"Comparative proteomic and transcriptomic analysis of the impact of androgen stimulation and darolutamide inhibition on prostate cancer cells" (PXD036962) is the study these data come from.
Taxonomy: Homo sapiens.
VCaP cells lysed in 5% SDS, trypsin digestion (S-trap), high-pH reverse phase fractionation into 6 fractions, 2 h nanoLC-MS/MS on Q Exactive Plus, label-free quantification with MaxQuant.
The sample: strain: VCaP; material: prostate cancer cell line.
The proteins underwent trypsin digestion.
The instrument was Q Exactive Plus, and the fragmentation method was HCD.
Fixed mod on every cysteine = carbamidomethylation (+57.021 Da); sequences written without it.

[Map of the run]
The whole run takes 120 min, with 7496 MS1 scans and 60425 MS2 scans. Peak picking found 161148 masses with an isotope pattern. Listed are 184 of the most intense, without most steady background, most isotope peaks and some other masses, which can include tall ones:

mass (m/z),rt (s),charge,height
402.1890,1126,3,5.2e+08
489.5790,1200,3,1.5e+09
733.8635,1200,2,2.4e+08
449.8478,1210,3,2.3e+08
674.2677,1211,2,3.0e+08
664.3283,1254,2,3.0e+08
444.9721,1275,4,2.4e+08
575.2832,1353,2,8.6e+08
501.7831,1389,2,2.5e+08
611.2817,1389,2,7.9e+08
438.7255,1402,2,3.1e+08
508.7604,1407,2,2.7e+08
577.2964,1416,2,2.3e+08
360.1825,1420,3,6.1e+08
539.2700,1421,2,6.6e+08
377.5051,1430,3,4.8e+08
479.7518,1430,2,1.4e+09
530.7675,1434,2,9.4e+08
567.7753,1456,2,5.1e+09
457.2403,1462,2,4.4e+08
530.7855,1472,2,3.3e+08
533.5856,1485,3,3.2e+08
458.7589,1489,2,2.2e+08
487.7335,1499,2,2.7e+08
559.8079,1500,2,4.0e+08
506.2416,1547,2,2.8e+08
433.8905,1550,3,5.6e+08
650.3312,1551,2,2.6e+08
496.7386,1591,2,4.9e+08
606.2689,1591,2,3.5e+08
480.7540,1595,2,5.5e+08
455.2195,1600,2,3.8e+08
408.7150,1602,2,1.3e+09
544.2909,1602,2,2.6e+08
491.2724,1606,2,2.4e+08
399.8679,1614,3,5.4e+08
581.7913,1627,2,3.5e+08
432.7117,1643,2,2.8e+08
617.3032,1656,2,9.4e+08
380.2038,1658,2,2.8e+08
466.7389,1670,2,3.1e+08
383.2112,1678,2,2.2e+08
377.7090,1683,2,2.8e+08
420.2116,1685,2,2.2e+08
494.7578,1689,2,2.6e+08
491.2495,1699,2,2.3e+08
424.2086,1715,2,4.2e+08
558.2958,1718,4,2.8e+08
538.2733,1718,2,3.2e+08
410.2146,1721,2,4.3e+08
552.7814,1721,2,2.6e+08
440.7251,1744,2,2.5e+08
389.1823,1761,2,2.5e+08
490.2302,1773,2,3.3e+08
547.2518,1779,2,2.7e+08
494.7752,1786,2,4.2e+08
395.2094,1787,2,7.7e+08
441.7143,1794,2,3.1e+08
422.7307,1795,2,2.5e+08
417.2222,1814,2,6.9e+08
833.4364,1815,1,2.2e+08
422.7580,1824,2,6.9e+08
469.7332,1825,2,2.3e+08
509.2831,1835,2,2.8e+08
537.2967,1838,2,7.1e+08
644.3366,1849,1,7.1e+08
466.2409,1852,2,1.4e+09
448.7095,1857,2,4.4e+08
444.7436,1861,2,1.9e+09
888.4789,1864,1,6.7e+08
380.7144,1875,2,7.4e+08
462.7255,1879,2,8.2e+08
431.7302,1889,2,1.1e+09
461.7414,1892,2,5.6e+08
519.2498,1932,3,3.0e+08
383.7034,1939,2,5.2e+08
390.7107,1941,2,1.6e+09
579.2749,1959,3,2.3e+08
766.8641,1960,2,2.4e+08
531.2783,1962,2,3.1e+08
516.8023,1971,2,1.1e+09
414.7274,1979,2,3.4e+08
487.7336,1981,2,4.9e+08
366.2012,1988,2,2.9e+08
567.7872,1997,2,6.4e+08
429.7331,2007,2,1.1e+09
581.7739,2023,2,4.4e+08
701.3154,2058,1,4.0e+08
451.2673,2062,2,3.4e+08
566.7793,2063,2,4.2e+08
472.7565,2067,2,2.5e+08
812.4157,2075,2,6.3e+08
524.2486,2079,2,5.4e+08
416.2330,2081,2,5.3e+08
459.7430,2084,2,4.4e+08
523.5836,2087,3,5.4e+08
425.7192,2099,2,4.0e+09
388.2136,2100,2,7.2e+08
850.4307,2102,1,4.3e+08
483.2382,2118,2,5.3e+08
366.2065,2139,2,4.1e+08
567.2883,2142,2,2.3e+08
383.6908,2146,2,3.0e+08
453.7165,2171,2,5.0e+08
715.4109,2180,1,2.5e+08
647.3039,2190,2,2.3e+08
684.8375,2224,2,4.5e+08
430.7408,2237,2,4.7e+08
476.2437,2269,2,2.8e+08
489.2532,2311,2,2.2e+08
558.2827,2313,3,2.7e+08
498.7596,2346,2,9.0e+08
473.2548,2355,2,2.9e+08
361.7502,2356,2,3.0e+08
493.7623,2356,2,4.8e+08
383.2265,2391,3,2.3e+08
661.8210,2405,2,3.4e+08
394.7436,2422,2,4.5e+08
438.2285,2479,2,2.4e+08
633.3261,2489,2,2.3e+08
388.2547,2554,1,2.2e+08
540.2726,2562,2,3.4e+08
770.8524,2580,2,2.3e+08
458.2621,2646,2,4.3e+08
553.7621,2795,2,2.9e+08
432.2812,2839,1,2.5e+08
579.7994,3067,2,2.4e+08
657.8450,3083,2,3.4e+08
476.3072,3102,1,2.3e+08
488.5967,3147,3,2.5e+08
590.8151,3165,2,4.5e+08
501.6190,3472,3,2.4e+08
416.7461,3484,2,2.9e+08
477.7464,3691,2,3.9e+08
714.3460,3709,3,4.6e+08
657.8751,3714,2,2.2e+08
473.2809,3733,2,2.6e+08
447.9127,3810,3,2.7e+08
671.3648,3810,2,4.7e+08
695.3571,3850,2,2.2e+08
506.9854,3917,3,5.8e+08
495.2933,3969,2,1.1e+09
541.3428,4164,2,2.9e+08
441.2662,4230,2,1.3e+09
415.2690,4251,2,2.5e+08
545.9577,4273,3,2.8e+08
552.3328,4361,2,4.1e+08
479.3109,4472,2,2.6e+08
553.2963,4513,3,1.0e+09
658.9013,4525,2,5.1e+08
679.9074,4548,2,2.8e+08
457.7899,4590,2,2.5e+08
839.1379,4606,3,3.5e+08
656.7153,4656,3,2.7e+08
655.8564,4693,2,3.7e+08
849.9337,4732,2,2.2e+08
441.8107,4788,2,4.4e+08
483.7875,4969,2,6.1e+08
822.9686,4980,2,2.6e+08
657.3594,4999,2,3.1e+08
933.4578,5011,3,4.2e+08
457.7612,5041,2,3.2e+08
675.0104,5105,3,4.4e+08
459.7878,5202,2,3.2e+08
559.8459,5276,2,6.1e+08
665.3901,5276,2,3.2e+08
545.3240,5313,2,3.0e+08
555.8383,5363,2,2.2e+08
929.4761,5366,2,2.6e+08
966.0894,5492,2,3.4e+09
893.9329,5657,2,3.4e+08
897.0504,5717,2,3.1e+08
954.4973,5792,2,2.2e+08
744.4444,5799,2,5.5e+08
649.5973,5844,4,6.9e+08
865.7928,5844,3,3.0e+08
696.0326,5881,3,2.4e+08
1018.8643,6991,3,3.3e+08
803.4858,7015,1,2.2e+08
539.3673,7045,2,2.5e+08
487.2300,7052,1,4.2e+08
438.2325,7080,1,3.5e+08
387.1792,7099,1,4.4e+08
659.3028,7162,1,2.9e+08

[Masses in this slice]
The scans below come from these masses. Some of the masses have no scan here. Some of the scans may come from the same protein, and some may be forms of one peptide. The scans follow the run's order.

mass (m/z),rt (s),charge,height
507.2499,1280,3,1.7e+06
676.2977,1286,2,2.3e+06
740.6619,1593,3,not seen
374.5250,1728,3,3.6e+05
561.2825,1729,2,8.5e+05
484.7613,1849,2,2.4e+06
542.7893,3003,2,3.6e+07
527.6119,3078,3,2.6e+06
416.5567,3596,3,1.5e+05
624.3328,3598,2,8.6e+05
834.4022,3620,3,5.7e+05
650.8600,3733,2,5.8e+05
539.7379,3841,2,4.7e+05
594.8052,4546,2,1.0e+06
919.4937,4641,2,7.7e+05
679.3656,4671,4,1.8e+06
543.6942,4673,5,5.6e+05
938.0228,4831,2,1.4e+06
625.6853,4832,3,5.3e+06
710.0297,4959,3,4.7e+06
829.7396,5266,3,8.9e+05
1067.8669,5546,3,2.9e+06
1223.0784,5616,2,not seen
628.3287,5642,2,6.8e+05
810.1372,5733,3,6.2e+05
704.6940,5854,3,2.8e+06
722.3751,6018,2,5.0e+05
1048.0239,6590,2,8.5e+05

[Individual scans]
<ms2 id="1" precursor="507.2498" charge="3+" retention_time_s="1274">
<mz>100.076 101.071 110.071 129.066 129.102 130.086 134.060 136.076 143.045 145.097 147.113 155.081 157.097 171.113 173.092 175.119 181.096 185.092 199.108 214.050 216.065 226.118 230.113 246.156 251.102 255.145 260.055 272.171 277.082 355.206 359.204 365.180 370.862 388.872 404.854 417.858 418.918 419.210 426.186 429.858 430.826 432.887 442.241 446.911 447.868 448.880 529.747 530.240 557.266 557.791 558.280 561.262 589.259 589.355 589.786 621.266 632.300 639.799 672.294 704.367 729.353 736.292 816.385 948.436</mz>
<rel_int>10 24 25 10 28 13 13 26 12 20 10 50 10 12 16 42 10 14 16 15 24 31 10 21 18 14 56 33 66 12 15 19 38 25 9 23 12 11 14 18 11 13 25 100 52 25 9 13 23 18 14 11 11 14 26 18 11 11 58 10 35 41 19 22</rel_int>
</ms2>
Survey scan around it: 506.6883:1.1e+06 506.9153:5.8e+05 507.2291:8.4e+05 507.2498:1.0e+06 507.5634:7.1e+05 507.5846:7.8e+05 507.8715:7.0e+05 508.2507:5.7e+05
Top hit: GALTTQDEN(deam)GQTKR
Confidence: weak
From: A-kinase anchor protein 8-like (AKAP8L, Q9ULX6), if the peptide is right
Assignments:
101.071	a2
129.066	b2
175.119	y1
529.747	y9-H2O^2
530.240	y9-NH3^2
639.799	y11^2
704.367	y6
948.436	y8

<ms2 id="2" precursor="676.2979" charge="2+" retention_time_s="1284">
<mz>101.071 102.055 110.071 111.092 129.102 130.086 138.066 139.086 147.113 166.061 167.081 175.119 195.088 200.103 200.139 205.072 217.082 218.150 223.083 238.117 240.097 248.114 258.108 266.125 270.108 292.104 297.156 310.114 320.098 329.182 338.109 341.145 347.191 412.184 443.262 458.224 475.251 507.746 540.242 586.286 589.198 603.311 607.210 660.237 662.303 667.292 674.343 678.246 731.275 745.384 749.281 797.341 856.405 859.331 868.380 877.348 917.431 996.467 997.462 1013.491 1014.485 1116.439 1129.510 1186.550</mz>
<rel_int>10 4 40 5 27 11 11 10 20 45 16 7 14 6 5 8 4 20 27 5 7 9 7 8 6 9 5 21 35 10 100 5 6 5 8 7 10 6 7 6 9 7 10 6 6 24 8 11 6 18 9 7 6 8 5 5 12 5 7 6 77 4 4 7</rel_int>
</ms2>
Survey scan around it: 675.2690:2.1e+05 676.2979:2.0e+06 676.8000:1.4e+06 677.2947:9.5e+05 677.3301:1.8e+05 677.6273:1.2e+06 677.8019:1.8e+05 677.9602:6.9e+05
Top hit: (fo)-HGDPGDAAQQEAK
Confidence: strong
From: Programmed cell death protein 5 (PDCD5, O14737)
Assignments:
101.071	imm. Q
102.055	imm. E
110.071	imm. H
129.102	y1-H2O
130.086	y1-NH3
138.066	a1
147.113	y1
166.061	b1
195.088	a2
200.103	internal-AQ
200.139	y2-H2O
205.072	b2-H2O
218.150	y2
223.083	b2
240.097	internal-QE-H2O
258.108	internal-QE
270.108	internal-GDP
310.114	a3
320.098	b3-H2O
329.182	y3-H2O
338.109	b3
341.145	internal-PGDA
347.191	y3
412.184	internal-PGDAA
458.224	y4-NH3
475.251	y4
507.746	y10^2
540.242	internal-PGDAAQ
586.286	y5-NH3
589.198	b6-H2O
603.311	y5
607.210	b6
660.237	b7-H2O
667.292	p-H2O^2
674.343	y6
678.246	b7
731.275	b8-H2O
745.384	y7
749.281	b8
859.331	b9-H2O
877.348	b9
917.431	y9
996.467	y10-H2O
997.462	y10-NH3
1014.485	y10
1116.439	b11-H2O
1129.510	y11

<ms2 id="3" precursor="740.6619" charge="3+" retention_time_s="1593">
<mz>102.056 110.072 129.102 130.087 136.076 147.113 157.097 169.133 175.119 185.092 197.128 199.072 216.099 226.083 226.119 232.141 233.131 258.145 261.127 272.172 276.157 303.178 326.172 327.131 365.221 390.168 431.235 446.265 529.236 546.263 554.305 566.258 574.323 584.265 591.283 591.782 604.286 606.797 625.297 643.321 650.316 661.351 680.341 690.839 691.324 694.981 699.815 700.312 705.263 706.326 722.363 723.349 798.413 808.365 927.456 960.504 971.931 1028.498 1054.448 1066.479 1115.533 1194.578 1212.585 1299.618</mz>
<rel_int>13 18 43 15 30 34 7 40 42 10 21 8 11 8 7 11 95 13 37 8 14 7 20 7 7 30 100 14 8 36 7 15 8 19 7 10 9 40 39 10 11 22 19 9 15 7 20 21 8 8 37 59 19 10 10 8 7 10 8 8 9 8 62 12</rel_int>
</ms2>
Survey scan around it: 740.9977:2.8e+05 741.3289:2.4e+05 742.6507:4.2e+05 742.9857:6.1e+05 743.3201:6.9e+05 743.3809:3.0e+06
Top hit: M(ox)LENTDNSSPSTEHSQGLEK
Confidence: very strong
From: Zinc finger CCCH-type antiviral protein 1-like (ZC3HAV1L, Q96H79)
Assignments:
102.056	imm. E
110.072	imm. H
129.102	y1-H2O
130.087	y1-NH3
147.113	y1
197.128	b2-CH4SO
233.131	a2
258.145	y2-H2O
261.127	b2
276.157	y2
326.172	b3-CH4SO
390.168	b3
446.265	y4
574.323	y5
606.797	y11^2
650.316	y12^2
661.351	y6
798.413	y7
808.365	y15^2
927.456	y8
971.931	y18-NH3^2
1028.498	y9
1115.533	y10
1194.578	y11-H2O
1212.585	y11
1299.618	y12

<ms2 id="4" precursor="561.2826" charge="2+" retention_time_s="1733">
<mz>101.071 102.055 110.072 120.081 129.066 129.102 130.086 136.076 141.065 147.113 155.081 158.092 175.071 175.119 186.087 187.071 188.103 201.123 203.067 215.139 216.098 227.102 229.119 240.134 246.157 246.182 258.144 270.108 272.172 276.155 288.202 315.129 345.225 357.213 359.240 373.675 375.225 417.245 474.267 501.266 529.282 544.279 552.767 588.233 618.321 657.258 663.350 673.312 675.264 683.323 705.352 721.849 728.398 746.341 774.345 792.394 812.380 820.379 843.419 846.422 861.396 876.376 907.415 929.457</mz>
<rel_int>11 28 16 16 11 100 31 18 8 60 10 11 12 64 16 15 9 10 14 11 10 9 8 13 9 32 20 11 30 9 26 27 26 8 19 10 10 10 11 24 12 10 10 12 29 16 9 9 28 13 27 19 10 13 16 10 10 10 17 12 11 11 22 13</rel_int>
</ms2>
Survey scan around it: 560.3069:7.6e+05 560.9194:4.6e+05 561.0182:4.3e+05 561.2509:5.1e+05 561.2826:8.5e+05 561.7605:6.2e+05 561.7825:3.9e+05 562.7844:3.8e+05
Top hit: KM(ox)EADGVEVK
Confidence: strong
From: Protein Red (IK, Q13123)
Assignments:
102.055	imm. E
129.102	y1-H2O
130.086	y1-NH3
147.113	y1
246.182	y2
357.213	y3-H2O
375.225	y3
529.282	p-CH4SO^2
552.767	p-NH3^2
812.380	b8-CH4SO
846.422	y8
876.376	b8
929.457	y9-CH4SO
Apparently also in the isolation window: DSGRGDSVSDSGSDALR [z=3] - y1 175.119, b2 203.067, y2 288.202, y3 359.240, y4 474.267, y6 618.321, y7 705.352, b8 774.345, y8 820.379, y9 907.415

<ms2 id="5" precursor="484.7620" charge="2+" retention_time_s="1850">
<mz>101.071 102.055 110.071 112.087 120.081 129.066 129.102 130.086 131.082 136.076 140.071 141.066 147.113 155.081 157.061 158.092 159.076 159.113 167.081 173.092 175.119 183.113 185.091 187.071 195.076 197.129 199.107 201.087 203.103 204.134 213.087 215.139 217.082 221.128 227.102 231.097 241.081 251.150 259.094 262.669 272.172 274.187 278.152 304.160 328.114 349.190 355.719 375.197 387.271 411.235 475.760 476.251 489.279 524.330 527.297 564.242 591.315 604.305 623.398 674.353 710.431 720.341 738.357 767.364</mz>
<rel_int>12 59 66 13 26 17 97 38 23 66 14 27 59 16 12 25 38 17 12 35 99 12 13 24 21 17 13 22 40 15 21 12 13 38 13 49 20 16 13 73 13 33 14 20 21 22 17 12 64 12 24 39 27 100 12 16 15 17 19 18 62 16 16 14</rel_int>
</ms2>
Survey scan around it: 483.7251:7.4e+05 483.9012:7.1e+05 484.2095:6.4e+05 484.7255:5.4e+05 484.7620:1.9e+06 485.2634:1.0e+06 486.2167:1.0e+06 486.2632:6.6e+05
Top hit: EESVHLVR
Confidence: very strong
From: Protein CLEC16A (CLEC16A, Q2KHT3)
Assignments:
102.055	a1
110.071	imm. H
112.087	imm. R-NH3
158.092	y1-NH3
175.119	y1
217.082	internal-ES
231.097	a2
241.081	b2-H2O
251.150	internal-HL
259.094	b2
262.669	y4^2
274.187	y2
328.114	b3-H2O
355.719	y6^2
387.271	y3
411.235	y7-H2O^2
475.760	p-H2O^2
476.251	p-NH3^2
524.330	y4
564.242	b5-H2O
623.398	y5
710.431	y6

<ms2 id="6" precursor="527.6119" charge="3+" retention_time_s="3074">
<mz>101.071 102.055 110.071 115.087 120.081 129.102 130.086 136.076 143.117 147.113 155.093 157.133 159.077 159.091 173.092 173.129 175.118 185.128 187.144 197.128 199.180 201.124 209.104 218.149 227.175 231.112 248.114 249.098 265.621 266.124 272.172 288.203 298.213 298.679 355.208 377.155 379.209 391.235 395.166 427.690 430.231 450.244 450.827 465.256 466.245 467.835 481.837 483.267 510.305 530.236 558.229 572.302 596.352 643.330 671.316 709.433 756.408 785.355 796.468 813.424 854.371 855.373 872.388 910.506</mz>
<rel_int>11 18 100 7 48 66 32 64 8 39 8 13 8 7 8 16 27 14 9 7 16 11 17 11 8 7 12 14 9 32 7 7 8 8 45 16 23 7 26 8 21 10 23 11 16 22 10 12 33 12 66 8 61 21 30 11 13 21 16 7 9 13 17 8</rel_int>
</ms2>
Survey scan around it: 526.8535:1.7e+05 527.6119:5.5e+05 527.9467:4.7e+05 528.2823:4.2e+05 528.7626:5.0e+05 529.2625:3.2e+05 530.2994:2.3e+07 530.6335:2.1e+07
Top hit: HQEYLNSILQHAK
Confidence: very strong
From: SWI/SNF-related matrix-associated actin-dependent regulator of chromatin subfamily A member 4 (SMARCA4, P51532) (or a close relative)
Assignments:
101.071	imm. Q
102.055	imm. E
110.071	imm. H
129.102	y1-H2O
130.086	y1-NH3
136.076	imm. Y
147.113	y1
199.180	internal-IL-CO
201.124	y2-NH3
209.104	internal-HA
218.149	y2
227.175	internal-IL
248.114	b2-H2O
249.098	b2-NH3
266.124	b2
298.679	y5^2
355.208	y3
377.155	b3-H2O
379.209	internal-LQH
395.166	b3
427.690	b7-H2O^2
450.244	internal-LQHA
465.256	y4-H2O
483.267	y4
530.236	a4
558.229	b4
596.352	y5
671.316	b5
709.433	y6
785.355	b6
796.468	y7
854.371	b7-H2O
872.388	b7
910.506	y8

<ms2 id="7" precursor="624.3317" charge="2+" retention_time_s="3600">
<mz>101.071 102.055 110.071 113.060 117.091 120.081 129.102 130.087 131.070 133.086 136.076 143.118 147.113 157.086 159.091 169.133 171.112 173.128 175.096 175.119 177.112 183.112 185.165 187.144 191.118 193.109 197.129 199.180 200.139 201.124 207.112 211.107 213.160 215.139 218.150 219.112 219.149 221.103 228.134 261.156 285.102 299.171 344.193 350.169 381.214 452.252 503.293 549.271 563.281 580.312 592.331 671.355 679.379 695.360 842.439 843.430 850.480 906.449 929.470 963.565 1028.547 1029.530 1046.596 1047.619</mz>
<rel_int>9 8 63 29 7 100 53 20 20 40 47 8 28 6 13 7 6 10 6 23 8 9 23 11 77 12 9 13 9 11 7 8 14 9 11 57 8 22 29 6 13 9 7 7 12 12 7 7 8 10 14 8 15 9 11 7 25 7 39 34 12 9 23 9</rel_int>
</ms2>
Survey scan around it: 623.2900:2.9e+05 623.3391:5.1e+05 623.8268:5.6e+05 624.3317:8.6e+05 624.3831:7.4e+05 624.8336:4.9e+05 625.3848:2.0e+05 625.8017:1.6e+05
Top hit: AFVSYVQAYAK with an M+1 precursor
Confidence: strong
Assignments:
101.071	imm. Q
120.081	imm. F
129.102	y1-H2O
130.087	y1-NH3
136.076	imm. Y
147.113	y1
191.118	a2
200.139	y2-H2O
201.124	y2-NH3
218.150	y2
219.112	b2
228.134	internal-VQ
299.171	internal-VQA
350.169	internal-VSY
381.214	y3
452.252	y4
563.281	y5-NH3
580.312	y5
679.379	y6
842.439	y7
929.470	y8
1028.547	y9

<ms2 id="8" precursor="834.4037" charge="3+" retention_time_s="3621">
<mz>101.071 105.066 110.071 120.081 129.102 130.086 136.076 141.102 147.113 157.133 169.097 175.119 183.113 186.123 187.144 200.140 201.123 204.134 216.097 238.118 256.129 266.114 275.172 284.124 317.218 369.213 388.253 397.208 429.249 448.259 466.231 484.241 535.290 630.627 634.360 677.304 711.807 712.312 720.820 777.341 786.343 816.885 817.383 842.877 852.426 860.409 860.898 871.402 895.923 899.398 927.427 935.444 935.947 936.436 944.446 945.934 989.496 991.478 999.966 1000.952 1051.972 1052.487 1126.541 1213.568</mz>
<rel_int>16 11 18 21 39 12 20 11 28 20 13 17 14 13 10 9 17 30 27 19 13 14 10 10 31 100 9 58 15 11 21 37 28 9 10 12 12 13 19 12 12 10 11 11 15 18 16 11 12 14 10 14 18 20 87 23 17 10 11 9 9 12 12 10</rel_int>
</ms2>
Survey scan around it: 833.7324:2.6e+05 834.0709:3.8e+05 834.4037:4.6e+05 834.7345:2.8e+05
Top hit: SIFGNNPGRM(ox)SPGETASFNKTSGK with an M+1 precursor
Confidence: moderate
From: 1-phosphatidylinositol 4,5-bisphosphate phosphodiesterase epsilon-1 (PLCE1, Q9P212), if the peptide is right
Assignments:
120.081	imm. F
129.102	y1-H2O
130.086	y1-NH3
147.113	y1
183.113	b2-H2O
186.123	y2-H2O
201.123	b2
204.134	y2
634.360	y6
816.885	b16^2
817.383	b16^2 iso1
991.478	y19^2

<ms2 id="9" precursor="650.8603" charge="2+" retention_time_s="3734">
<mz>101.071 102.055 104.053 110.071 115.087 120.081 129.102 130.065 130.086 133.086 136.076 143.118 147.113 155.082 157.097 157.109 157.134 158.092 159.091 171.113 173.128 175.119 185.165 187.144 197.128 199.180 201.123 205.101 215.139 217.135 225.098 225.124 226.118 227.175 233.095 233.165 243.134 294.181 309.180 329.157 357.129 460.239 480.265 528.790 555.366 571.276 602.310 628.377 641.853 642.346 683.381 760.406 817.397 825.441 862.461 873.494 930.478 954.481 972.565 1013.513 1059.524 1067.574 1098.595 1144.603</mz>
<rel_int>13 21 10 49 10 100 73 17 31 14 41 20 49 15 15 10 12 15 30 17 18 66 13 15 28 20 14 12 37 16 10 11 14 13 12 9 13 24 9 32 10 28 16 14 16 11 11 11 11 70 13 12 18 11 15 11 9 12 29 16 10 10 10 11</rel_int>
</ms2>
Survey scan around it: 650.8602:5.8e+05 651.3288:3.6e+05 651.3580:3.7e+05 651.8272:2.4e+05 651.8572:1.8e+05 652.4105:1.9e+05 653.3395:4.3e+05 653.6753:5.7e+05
Top hit: RGDVLAAWSGIR
Confidence: very strong
From: Glycerol-3-phosphate dehydrogenase, mitochondrial (GPD2, P43304)
Assignments:
157.109	y1-H2O
158.092	y1-NH3
159.091	imm. W
175.119	y1
329.157	b3
641.853	p-H2O^2
642.346	p-NH3^2
683.381	b7
760.406	y7
873.494	y8
972.565	y9
1013.513	b10
1144.603	y11

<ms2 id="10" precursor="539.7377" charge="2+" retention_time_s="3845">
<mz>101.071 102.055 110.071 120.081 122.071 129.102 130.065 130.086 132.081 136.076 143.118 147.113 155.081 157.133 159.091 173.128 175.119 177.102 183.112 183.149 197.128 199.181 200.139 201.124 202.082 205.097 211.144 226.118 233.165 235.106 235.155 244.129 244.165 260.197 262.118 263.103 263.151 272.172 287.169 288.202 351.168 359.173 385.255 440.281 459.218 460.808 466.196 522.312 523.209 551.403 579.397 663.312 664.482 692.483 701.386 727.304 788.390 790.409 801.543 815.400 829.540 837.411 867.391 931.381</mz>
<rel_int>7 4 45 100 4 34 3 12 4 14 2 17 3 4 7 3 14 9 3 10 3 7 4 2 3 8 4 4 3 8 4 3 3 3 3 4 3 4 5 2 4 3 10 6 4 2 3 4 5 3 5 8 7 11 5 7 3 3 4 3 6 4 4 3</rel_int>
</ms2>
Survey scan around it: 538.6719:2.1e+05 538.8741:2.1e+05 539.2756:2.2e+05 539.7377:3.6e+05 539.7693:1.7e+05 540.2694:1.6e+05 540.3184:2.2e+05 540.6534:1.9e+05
Top hit: FGFGFGN(deam)GM(ox)K
Confidence: strong
From: A-kinase anchor protein 8-like (AKAP8L, Q9ULX6)
Assignments:
120.081	imm. F
129.102	y1-H2O
130.086	y1-NH3
147.113	y1
177.102	a2
205.097	b2
262.118	internal-GFG
287.169	y3-CH4SO
351.168	y3
459.218	y5-CH4SO
466.196	y4
523.209	y5
663.312	y7-CH4SO
727.304	y7
867.391	y9-CH4SO
931.381	y9

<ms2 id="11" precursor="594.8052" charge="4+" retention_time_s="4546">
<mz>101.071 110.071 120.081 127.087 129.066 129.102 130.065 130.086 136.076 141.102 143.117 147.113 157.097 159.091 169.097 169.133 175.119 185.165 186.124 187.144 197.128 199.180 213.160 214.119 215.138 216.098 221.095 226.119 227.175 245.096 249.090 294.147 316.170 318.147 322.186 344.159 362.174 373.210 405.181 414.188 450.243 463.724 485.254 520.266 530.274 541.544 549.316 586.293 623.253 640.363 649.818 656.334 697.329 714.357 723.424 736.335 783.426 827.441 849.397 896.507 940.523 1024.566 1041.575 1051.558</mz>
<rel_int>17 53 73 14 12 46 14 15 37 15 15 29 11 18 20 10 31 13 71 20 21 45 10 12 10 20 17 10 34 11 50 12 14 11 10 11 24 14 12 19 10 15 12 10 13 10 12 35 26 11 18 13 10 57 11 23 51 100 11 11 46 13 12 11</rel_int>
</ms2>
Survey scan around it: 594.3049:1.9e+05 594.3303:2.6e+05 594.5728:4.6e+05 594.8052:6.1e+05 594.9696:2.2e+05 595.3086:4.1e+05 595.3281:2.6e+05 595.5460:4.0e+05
Top hit: no confident match

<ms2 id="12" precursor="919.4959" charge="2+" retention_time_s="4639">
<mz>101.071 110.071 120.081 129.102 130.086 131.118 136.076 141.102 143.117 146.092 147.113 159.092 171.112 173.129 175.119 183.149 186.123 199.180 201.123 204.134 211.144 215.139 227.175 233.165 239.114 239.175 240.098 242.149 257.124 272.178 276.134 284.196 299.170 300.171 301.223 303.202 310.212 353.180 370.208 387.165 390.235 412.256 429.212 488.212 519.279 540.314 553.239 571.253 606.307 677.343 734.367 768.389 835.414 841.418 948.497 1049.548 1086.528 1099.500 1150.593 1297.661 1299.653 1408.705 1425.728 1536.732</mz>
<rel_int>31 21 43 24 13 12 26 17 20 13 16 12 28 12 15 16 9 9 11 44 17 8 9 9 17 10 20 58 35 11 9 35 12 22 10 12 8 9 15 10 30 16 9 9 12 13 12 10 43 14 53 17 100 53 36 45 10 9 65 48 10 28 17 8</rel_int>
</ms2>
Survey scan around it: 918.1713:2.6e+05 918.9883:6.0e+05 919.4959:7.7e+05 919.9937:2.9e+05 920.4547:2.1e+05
Top hit: not identified

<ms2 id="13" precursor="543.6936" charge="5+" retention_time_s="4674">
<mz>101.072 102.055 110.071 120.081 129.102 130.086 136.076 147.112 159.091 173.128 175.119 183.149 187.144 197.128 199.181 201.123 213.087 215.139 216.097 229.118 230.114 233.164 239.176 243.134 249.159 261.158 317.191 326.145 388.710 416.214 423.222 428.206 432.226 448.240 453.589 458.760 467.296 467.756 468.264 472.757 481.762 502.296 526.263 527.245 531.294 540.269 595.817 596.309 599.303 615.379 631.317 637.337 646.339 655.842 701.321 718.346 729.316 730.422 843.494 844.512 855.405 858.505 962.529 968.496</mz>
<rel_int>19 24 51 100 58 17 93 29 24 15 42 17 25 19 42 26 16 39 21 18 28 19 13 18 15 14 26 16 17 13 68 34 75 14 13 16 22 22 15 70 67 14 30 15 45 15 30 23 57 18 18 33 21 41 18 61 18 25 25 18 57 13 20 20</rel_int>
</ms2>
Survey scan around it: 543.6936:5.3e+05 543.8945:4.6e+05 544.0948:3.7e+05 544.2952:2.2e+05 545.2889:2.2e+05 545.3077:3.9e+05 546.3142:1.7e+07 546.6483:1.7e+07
Top hit: GRPHLSQSVVETLLTQLHSAQDAAR
Confidence: very strong
From: Integrator complex subunit 7 (INTS7, Q9NVH2)
Assignments:
101.072	imm. Q
102.055	imm. E
110.071	imm. H
173.128	internal-LS-CO
175.119	y1
187.144	internal-TL-CO
197.128	internal-TL-H2O
201.123	internal-LS
215.139	internal-TL
216.097	internal-SQ
229.118	internal-VE
230.114	internal-TQ
317.191	y3
388.710	b7^2
416.214	internal-LSQS
423.222	b8-H2O^2
428.206	y8^2
448.240	b4
472.757	b9-H2O^2
481.762	b9^2
531.294	b10^2
540.269	y10-NH3^2
595.817	b11^2
599.303	y11^2
631.317	y6
637.337	b12-H2O^2
646.339	b12^2
655.842	y12^2
701.321	y7-NH3
718.346	y7
855.405	y8
968.496	y9

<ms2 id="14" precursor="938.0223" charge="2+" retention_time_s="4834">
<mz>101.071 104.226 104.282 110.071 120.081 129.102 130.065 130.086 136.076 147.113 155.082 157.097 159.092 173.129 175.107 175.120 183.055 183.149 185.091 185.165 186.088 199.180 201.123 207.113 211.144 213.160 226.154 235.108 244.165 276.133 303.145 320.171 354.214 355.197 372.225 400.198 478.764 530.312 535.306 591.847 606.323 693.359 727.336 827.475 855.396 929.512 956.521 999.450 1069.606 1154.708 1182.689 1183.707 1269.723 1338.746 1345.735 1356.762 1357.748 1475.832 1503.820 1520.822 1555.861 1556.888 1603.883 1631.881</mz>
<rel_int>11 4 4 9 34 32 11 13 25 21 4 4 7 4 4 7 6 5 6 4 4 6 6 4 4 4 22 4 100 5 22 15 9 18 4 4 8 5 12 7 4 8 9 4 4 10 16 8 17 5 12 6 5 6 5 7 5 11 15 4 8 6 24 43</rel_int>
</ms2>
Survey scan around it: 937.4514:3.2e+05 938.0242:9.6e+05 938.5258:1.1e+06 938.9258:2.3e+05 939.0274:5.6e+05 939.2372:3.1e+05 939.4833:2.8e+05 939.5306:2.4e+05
Top hit: YRPLPSLELISSFQPK
Confidence: very strong
From: Elongin-A (ELOA, Q14241)
Assignments:
101.071	imm. Q
120.081	imm. F
129.102	y1-H2O
130.086	y1-NH3
136.076	imm. Y
147.113	y1
157.097	internal-PS-CO
173.129	internal-SL-CO
183.149	internal-PL-CO
185.091	internal-PS
201.123	internal-SL
207.113	internal-SF-CO
211.144	internal-PL
226.154	y2-H2O
235.108	internal-SF
244.165	y2
276.133	internal-FQ
303.145	b2-NH3
320.171	b2
354.214	y3-H2O
355.197	y3-NH3
372.225	y3
400.198	b3-NH3
478.764	b8^2
530.312	b4
535.306	b9^2
591.847	b10^2
606.323	y5
693.359	y6
827.475	b7
929.512	p-NH3^2
956.521	b8
1069.606	b9
1182.689	b10
1269.723	b11
1338.746	b12-H2O
1345.735	y12
1356.762	b12
1475.832	a13
1503.820	b13
1555.861	y14
1603.883	a14
1631.881	b14

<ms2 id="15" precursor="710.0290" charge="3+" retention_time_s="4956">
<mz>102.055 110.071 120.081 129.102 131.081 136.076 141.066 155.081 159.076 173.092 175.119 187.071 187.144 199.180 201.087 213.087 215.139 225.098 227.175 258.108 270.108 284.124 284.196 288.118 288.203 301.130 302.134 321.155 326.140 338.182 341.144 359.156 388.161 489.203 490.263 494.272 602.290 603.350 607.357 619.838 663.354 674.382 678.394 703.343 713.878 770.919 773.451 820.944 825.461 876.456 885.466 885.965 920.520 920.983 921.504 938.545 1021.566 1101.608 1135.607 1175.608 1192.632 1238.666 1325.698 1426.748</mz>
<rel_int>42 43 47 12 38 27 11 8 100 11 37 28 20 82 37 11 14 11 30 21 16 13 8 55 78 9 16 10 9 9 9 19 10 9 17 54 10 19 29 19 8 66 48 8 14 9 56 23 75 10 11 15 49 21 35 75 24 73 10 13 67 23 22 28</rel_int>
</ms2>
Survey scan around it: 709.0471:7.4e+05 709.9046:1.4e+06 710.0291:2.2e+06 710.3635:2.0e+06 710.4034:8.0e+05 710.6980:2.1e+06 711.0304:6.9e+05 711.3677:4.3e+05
Top hit: TGEAETITSHYLFALGVYR
Confidence: very strong
From: ER lumen protein-retaining receptor 1 (KDELR1, P24390)
Assignments:
102.055	imm. E
110.071	imm. H
120.081	imm. F
131.081	a2
136.076	imm. Y
141.066	b2-H2O
159.076	b2
173.092	internal-EA-CO
175.119	y1
187.071	internal-GE
187.144	internal-TI-CO
201.087	internal-EA
215.139	internal-TI
225.098	internal-SH
258.108	internal-GEA
270.108	b3-H2O
284.124	internal-AET-H2O
288.118	b3
301.130	internal-HY
302.134	internal-AET
321.155	y2-NH3
338.182	y2
341.144	b4-H2O
359.156	b4
388.161	internal-SHY
494.272	y4
607.357	y5
619.838	y10^2
663.354	y11^2
678.394	y6
713.878	y12^2
820.944	y14^2
825.461	y7
876.456	y15-H2O^2
885.466	y15^2
885.965	y15^2 iso1
920.983	y16^2
938.545	y8
1101.608	y9
1238.666	y10
1325.698	y11
1426.748	y12

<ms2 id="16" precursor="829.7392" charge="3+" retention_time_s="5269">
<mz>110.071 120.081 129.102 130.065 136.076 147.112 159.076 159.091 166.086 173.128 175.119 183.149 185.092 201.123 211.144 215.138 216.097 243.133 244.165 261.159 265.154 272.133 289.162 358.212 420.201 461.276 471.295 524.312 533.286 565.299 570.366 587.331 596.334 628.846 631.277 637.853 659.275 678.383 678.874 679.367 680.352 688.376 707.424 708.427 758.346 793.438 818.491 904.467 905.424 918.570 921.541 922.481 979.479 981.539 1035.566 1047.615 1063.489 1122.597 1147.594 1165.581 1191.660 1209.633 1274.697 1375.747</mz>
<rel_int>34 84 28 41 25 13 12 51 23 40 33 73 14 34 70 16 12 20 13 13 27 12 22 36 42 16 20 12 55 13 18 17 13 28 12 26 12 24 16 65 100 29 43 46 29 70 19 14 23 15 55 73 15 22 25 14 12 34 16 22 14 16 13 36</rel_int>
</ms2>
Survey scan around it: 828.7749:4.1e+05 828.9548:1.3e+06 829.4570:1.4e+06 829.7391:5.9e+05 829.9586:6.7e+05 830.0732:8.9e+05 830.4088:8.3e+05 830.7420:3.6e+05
Top hit: GETFSHVFGTNTSSLELFLMNR
Confidence: very strong
From: DNA polymerase alpha catalytic subunit (POLA1, P09884)
Assignments:
110.071	imm. H
120.081	imm. F
159.076	a2
175.119	y1
272.133	y2-NH3
289.162	y2
420.201	y3
533.286	y4
631.277	b12-NH3^2
659.275	b6
680.352	y5
758.346	b7
793.438	y6
904.467	y7-H2O
922.481	y7
1035.566	y8
1063.489	b10
1122.597	y9
1209.633	y10

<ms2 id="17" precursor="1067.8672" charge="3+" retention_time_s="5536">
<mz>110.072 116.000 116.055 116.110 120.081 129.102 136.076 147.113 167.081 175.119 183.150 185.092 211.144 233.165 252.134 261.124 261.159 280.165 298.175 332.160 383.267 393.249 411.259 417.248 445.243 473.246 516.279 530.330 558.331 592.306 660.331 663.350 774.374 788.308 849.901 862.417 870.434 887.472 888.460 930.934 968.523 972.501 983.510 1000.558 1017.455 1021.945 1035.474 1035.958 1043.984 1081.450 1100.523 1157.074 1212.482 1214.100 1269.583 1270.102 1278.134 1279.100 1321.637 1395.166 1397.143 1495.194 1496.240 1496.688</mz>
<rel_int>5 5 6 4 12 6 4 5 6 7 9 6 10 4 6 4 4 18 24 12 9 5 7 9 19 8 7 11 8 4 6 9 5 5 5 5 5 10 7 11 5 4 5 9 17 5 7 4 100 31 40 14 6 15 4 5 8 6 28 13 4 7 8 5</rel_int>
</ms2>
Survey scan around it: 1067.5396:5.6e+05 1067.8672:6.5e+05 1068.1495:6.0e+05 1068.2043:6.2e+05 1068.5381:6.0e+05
Top hit: LPSLFSQNIIPEYGM(ox)FQGMR(me)GGGAFPGGSR
Confidence: very weak
Could also be: LPSLFSQNIIPEYGMFQGM(ox)R(me)GGGAFPGGSR (very weak); LPSLFSQNIIPE(me)YGMFQGM(ox)RGGGAFPGGSR (very weak)
From: A-kinase anchor protein 8-like (AKAP8L, Q9ULX6), if the peptide is right
Assignments (top candidate):
120.081	imm. F
136.076	imm. Y
175.119	y1
183.150	a2
211.144	b2
280.165	b3-H2O
298.175	b3
383.267	a4
393.249	b4-H2O
411.259	b4
445.243	internal-PSLF
473.246	y5
530.330	a5
558.331	b5
660.331	internal-PSLFSQ
862.417	y10
870.434	b8-NH3
887.472	b8
983.510	b9-NH3
1000.558	b9
1035.958	y20-H2O^2
1270.102	y24-H2O^2
1279.100	y24^2

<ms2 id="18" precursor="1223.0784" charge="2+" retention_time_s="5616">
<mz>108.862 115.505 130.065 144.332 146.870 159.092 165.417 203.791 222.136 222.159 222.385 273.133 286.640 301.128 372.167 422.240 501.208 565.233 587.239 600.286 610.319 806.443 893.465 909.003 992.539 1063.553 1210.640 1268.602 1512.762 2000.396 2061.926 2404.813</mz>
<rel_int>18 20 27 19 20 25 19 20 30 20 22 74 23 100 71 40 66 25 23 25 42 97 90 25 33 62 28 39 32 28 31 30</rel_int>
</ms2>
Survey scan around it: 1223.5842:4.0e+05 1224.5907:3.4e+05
Top hit: NWAEVFGEGNMFAVSPVSTFQK
Confidence: very strong
From: Ubiquitin carboxyl-terminal hydrolase 24 (USP24, Q9UPU5)
Assignments:
159.092	imm. W
273.133	a2
301.128	b2
372.167	b3
422.240	y3
501.208	b4
600.286	b5
610.319	y5
806.443	y7
893.465	y8
992.539	y9
1210.640	y11
1512.762	y14

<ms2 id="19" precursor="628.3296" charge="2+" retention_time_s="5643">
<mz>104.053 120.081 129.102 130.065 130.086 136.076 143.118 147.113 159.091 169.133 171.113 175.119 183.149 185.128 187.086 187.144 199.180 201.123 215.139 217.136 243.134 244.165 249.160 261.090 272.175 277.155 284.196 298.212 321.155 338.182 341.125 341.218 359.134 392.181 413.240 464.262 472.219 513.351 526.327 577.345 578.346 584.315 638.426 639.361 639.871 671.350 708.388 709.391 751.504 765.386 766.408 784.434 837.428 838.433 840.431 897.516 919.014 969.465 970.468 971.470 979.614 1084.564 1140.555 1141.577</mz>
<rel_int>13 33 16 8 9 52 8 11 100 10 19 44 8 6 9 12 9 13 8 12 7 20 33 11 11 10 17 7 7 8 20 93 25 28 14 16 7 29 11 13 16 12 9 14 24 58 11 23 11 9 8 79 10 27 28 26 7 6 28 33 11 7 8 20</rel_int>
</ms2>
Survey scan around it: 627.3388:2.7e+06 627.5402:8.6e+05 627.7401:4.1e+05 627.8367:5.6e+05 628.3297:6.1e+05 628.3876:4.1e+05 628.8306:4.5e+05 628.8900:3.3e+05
Top hit: GDWLLSFVYR
Confidence: very strong
From: Transmembrane and coiled-coil domain-containing protein 4 (TMCO4, Q5TGY1)
Assignments:
120.081	imm. F
136.076	imm. Y
159.091	imm. W
175.119	y1
321.155	y2-NH3
338.182	y2
341.125	b3-H2O
359.134	b3
472.219	b4
584.315	y4
671.350	y5
784.434	y6
897.516	y7
Apparently also in the isolation window: LYDILALLPPK [z=2] - y1 147.113, y2 244.165, b2 277.155, y3 341.218, b3 392.181, y6 638.426, y7 751.504, y9 979.614

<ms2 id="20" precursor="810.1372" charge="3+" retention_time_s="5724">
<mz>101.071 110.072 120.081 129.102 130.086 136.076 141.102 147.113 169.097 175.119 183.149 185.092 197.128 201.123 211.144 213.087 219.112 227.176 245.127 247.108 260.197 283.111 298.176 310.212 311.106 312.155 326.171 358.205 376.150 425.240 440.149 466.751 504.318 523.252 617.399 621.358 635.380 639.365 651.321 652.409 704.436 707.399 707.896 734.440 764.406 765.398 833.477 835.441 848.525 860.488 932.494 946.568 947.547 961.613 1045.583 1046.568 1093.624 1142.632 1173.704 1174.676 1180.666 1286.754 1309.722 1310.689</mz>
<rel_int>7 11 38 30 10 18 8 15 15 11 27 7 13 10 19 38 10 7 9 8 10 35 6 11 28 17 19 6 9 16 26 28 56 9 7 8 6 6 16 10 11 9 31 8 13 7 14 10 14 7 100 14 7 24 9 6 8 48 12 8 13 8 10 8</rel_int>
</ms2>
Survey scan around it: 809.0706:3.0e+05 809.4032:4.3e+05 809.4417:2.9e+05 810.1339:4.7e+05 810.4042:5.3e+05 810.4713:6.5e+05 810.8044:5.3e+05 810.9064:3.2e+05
Top hit: KVPDVLPVLPDLPLPAIQANYR
Confidence: very strong
From: Elongin-A (ELOA, Q14241)
Assignments:
101.071	imm. Q
136.076	imm. Y
175.119	y1
211.144	b2-NH3
310.212	internal-VLP
312.155	internal-VPD
326.171	internal-LPD
425.240	internal-PDVL
466.751	y8^2
621.358	internal-PDVLPV
635.380	b6-NH3
651.321	y5
652.409	b6
764.406	y6
835.441	y7
848.525	b8
932.494	y8
961.613	b9
1045.583	y9
1142.632	y10

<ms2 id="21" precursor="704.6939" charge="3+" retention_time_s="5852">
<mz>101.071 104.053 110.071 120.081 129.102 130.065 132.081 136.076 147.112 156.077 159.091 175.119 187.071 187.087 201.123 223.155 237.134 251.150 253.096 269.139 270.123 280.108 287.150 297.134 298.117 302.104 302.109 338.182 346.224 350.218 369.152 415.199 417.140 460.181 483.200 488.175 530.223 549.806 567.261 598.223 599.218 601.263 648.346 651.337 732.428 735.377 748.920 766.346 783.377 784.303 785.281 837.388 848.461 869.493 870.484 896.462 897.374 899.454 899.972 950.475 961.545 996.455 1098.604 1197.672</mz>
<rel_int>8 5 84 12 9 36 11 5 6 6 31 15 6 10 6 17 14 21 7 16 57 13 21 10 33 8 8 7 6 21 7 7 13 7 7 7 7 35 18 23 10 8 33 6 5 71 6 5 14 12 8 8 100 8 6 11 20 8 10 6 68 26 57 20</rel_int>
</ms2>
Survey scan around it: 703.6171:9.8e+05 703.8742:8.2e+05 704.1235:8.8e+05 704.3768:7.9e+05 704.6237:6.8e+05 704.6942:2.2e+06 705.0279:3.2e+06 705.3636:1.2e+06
Top hit: QWADDWLVHLISPNVYR
Confidence: very strong
From: Prostaglandin E synthase 2 (PTGES2, Q9H7Z7)
Assignments:
101.071	a1
110.071	imm. H
136.076	imm. Y
159.091	imm. W
175.119	y1
187.071	internal-AD
201.123	internal-IS
223.155	internal-HL-CO
237.134	internal-VH
251.150	internal-HL
287.150	a2
297.134	b2-H2O
298.117	b2-NH3
338.182	y2
350.218	internal-LVH
369.152	b3-NH3
415.199	internal-DWL
417.140	internal-DDW
483.200	b4-H2O
488.175	internal-WADD
530.223	internal-DDWL
549.806	y9^2
567.261	b9-H2O^2
598.223	b5-H2O
648.346	y5
735.377	y6
748.920	y12^2
784.303	b6-H2O
785.281	b6-NH3
848.461	y7
961.545	y8
996.455	b8-H2O
1098.604	y9
1197.672	y10

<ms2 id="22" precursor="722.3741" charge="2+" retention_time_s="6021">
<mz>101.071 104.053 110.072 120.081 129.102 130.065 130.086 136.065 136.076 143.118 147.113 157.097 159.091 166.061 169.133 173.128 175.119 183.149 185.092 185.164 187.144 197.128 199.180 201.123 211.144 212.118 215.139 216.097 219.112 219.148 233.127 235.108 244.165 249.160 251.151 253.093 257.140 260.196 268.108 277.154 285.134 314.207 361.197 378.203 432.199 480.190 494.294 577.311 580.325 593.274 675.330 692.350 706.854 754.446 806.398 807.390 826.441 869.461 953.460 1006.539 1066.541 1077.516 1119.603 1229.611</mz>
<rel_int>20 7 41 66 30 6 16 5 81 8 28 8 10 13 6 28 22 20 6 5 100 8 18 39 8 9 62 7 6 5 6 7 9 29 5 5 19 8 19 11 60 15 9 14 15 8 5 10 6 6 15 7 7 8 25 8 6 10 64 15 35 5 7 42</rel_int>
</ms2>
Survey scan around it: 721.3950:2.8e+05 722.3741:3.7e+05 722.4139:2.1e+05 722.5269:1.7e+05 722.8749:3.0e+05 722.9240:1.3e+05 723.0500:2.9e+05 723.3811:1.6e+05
Top hit: TLYLFNW(diox)IWR
Confidence: strong
From: ER lumen protein-retaining receptor 1 (KDELR1, P24390)
Assignments:
120.081	imm. F
136.076	imm. Y
159.091	imm. W
175.119	y1
187.144	a2
197.128	b2-H2O
215.139	b2
249.160	internal-LY-CO
277.154	internal-LY
361.197	y2
378.203	b3
480.190	internal-FNW(diox)
593.274	internal-LFNW(diox)
675.330	y4-NH3
692.350	y4
806.398	y5
953.460	y6
1066.541	y7
1229.611	y8

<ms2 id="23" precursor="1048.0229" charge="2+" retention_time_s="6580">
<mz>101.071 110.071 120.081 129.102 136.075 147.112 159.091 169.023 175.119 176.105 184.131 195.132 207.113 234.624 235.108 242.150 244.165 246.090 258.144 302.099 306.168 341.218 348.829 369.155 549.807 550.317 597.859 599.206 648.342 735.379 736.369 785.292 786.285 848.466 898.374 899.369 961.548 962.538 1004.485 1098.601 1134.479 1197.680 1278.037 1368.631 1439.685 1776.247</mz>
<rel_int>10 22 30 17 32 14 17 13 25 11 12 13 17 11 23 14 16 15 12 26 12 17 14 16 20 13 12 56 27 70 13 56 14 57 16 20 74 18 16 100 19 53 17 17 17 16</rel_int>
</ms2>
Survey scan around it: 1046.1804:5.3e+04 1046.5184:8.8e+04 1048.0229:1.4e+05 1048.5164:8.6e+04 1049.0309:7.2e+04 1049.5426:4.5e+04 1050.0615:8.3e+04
Against scan 21, this peptide measures about 17.03 Da lighter. The peaks in common include scan 21's y1, y5, y6, y7, y8, y9, y9^2 and y10.
Top hit: (pyro)-QWADDWLVHLISPNVYR
Confidence: very strong
From: Prostaglandin E synthase 2 (PTGES2, Q9H7Z7)
Assignments:
101.071	imm. Q
110.071	imm. H
136.075	imm. Y
159.091	imm. W
175.119	y1
302.099	internal-ADD
369.155	b3
549.807	y9^2
599.206	b5
648.342	y5
735.379	y6
785.292	b6
848.466	y7
898.374	b7
961.548	y8
1098.601	y9
1134.479	b9
1197.680	y10

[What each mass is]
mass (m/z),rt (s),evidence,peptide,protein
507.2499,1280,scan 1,GALTTQDEN(deam)GQTKR (only a guess),"AKAP8L, if the peptide is right"
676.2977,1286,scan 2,(fo)-HGDPGDAAQQEAK,PDCD5
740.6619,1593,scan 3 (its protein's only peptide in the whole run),M(ox)LENTDNSSPSTEHSQGLEK,ZC3HAV1L (rests on one peptide)
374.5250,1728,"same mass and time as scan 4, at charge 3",KM(ox)EADGVEVK,IK
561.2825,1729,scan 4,KM(ox)EADGVEVK,IK
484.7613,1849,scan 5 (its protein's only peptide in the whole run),EESVHLVR,CLEC16A (rests on one peptide)
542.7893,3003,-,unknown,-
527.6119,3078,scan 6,HQEYLNSILQHAK,SMARCA4 (or a close relative)
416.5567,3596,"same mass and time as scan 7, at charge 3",AFVSYVQAYAK with an M+1 precursor,-
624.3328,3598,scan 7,AFVSYVQAYAK with an M+1 precursor,-
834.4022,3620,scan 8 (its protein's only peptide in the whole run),SIFGNNPGRM(ox)SPGETASFNKTSGK with an M+1 precursor (uncertain),"PLCE1, if the peptide is right (rests on one peptide)"
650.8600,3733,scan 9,RGDVLAAWSGIR,GPD2
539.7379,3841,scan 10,FGFGFGN(deam)GM(ox)K,AKAP8L
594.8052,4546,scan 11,unknown,-
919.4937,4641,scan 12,unknown,-
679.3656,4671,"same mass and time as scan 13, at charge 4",GRPHLSQSVVETLLTQLHSAQDAAR,INTS7
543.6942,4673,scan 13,GRPHLSQSVVETLLTQLHSAQDAAR,INTS7
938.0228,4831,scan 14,YRPLPSLELISSFQPK,ELOA
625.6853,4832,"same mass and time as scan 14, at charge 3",YRPLPSLELISSFQPK,ELOA
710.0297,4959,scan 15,TGEAETITSHYLFALGVYR,KDELR1
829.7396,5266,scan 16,GETFSHVFGTNTSSLELFLMNR,POLA1
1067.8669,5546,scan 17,LPSLFSQNIIPEYGM(ox)FQGMR(me)GGGAFPGGSR (only a guess),"AKAP8L, if the peptide is right"
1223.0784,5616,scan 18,NWAEVFGEGNMFAVSPVSTFQK,USP24
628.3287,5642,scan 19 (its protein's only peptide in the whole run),GDWLLSFVYR,TMCO4 (rests on one peptide)
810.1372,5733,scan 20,KVPDVLPVLPDLPLPAIQANYR,ELOA
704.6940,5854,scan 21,QWADDWLVHLISPNVYR,PTGES2
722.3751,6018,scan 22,TLYLFNW(diox)IWR,KDELR1
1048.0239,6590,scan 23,(pyro)-QWADDWLVHLISPNVYR,PTGES2

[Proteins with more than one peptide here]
- Scans 14 and 20: 2 peptides of Elongin-A (ELOA, Q14241). These scans cover residues 475-510 of its 772 residues.
- Scans 15 and 22: 2 peptides of ER lumen protein-retaining receptor 1 (KDELR1, P24390). These scans cover residues 141-169 of its 212 residues.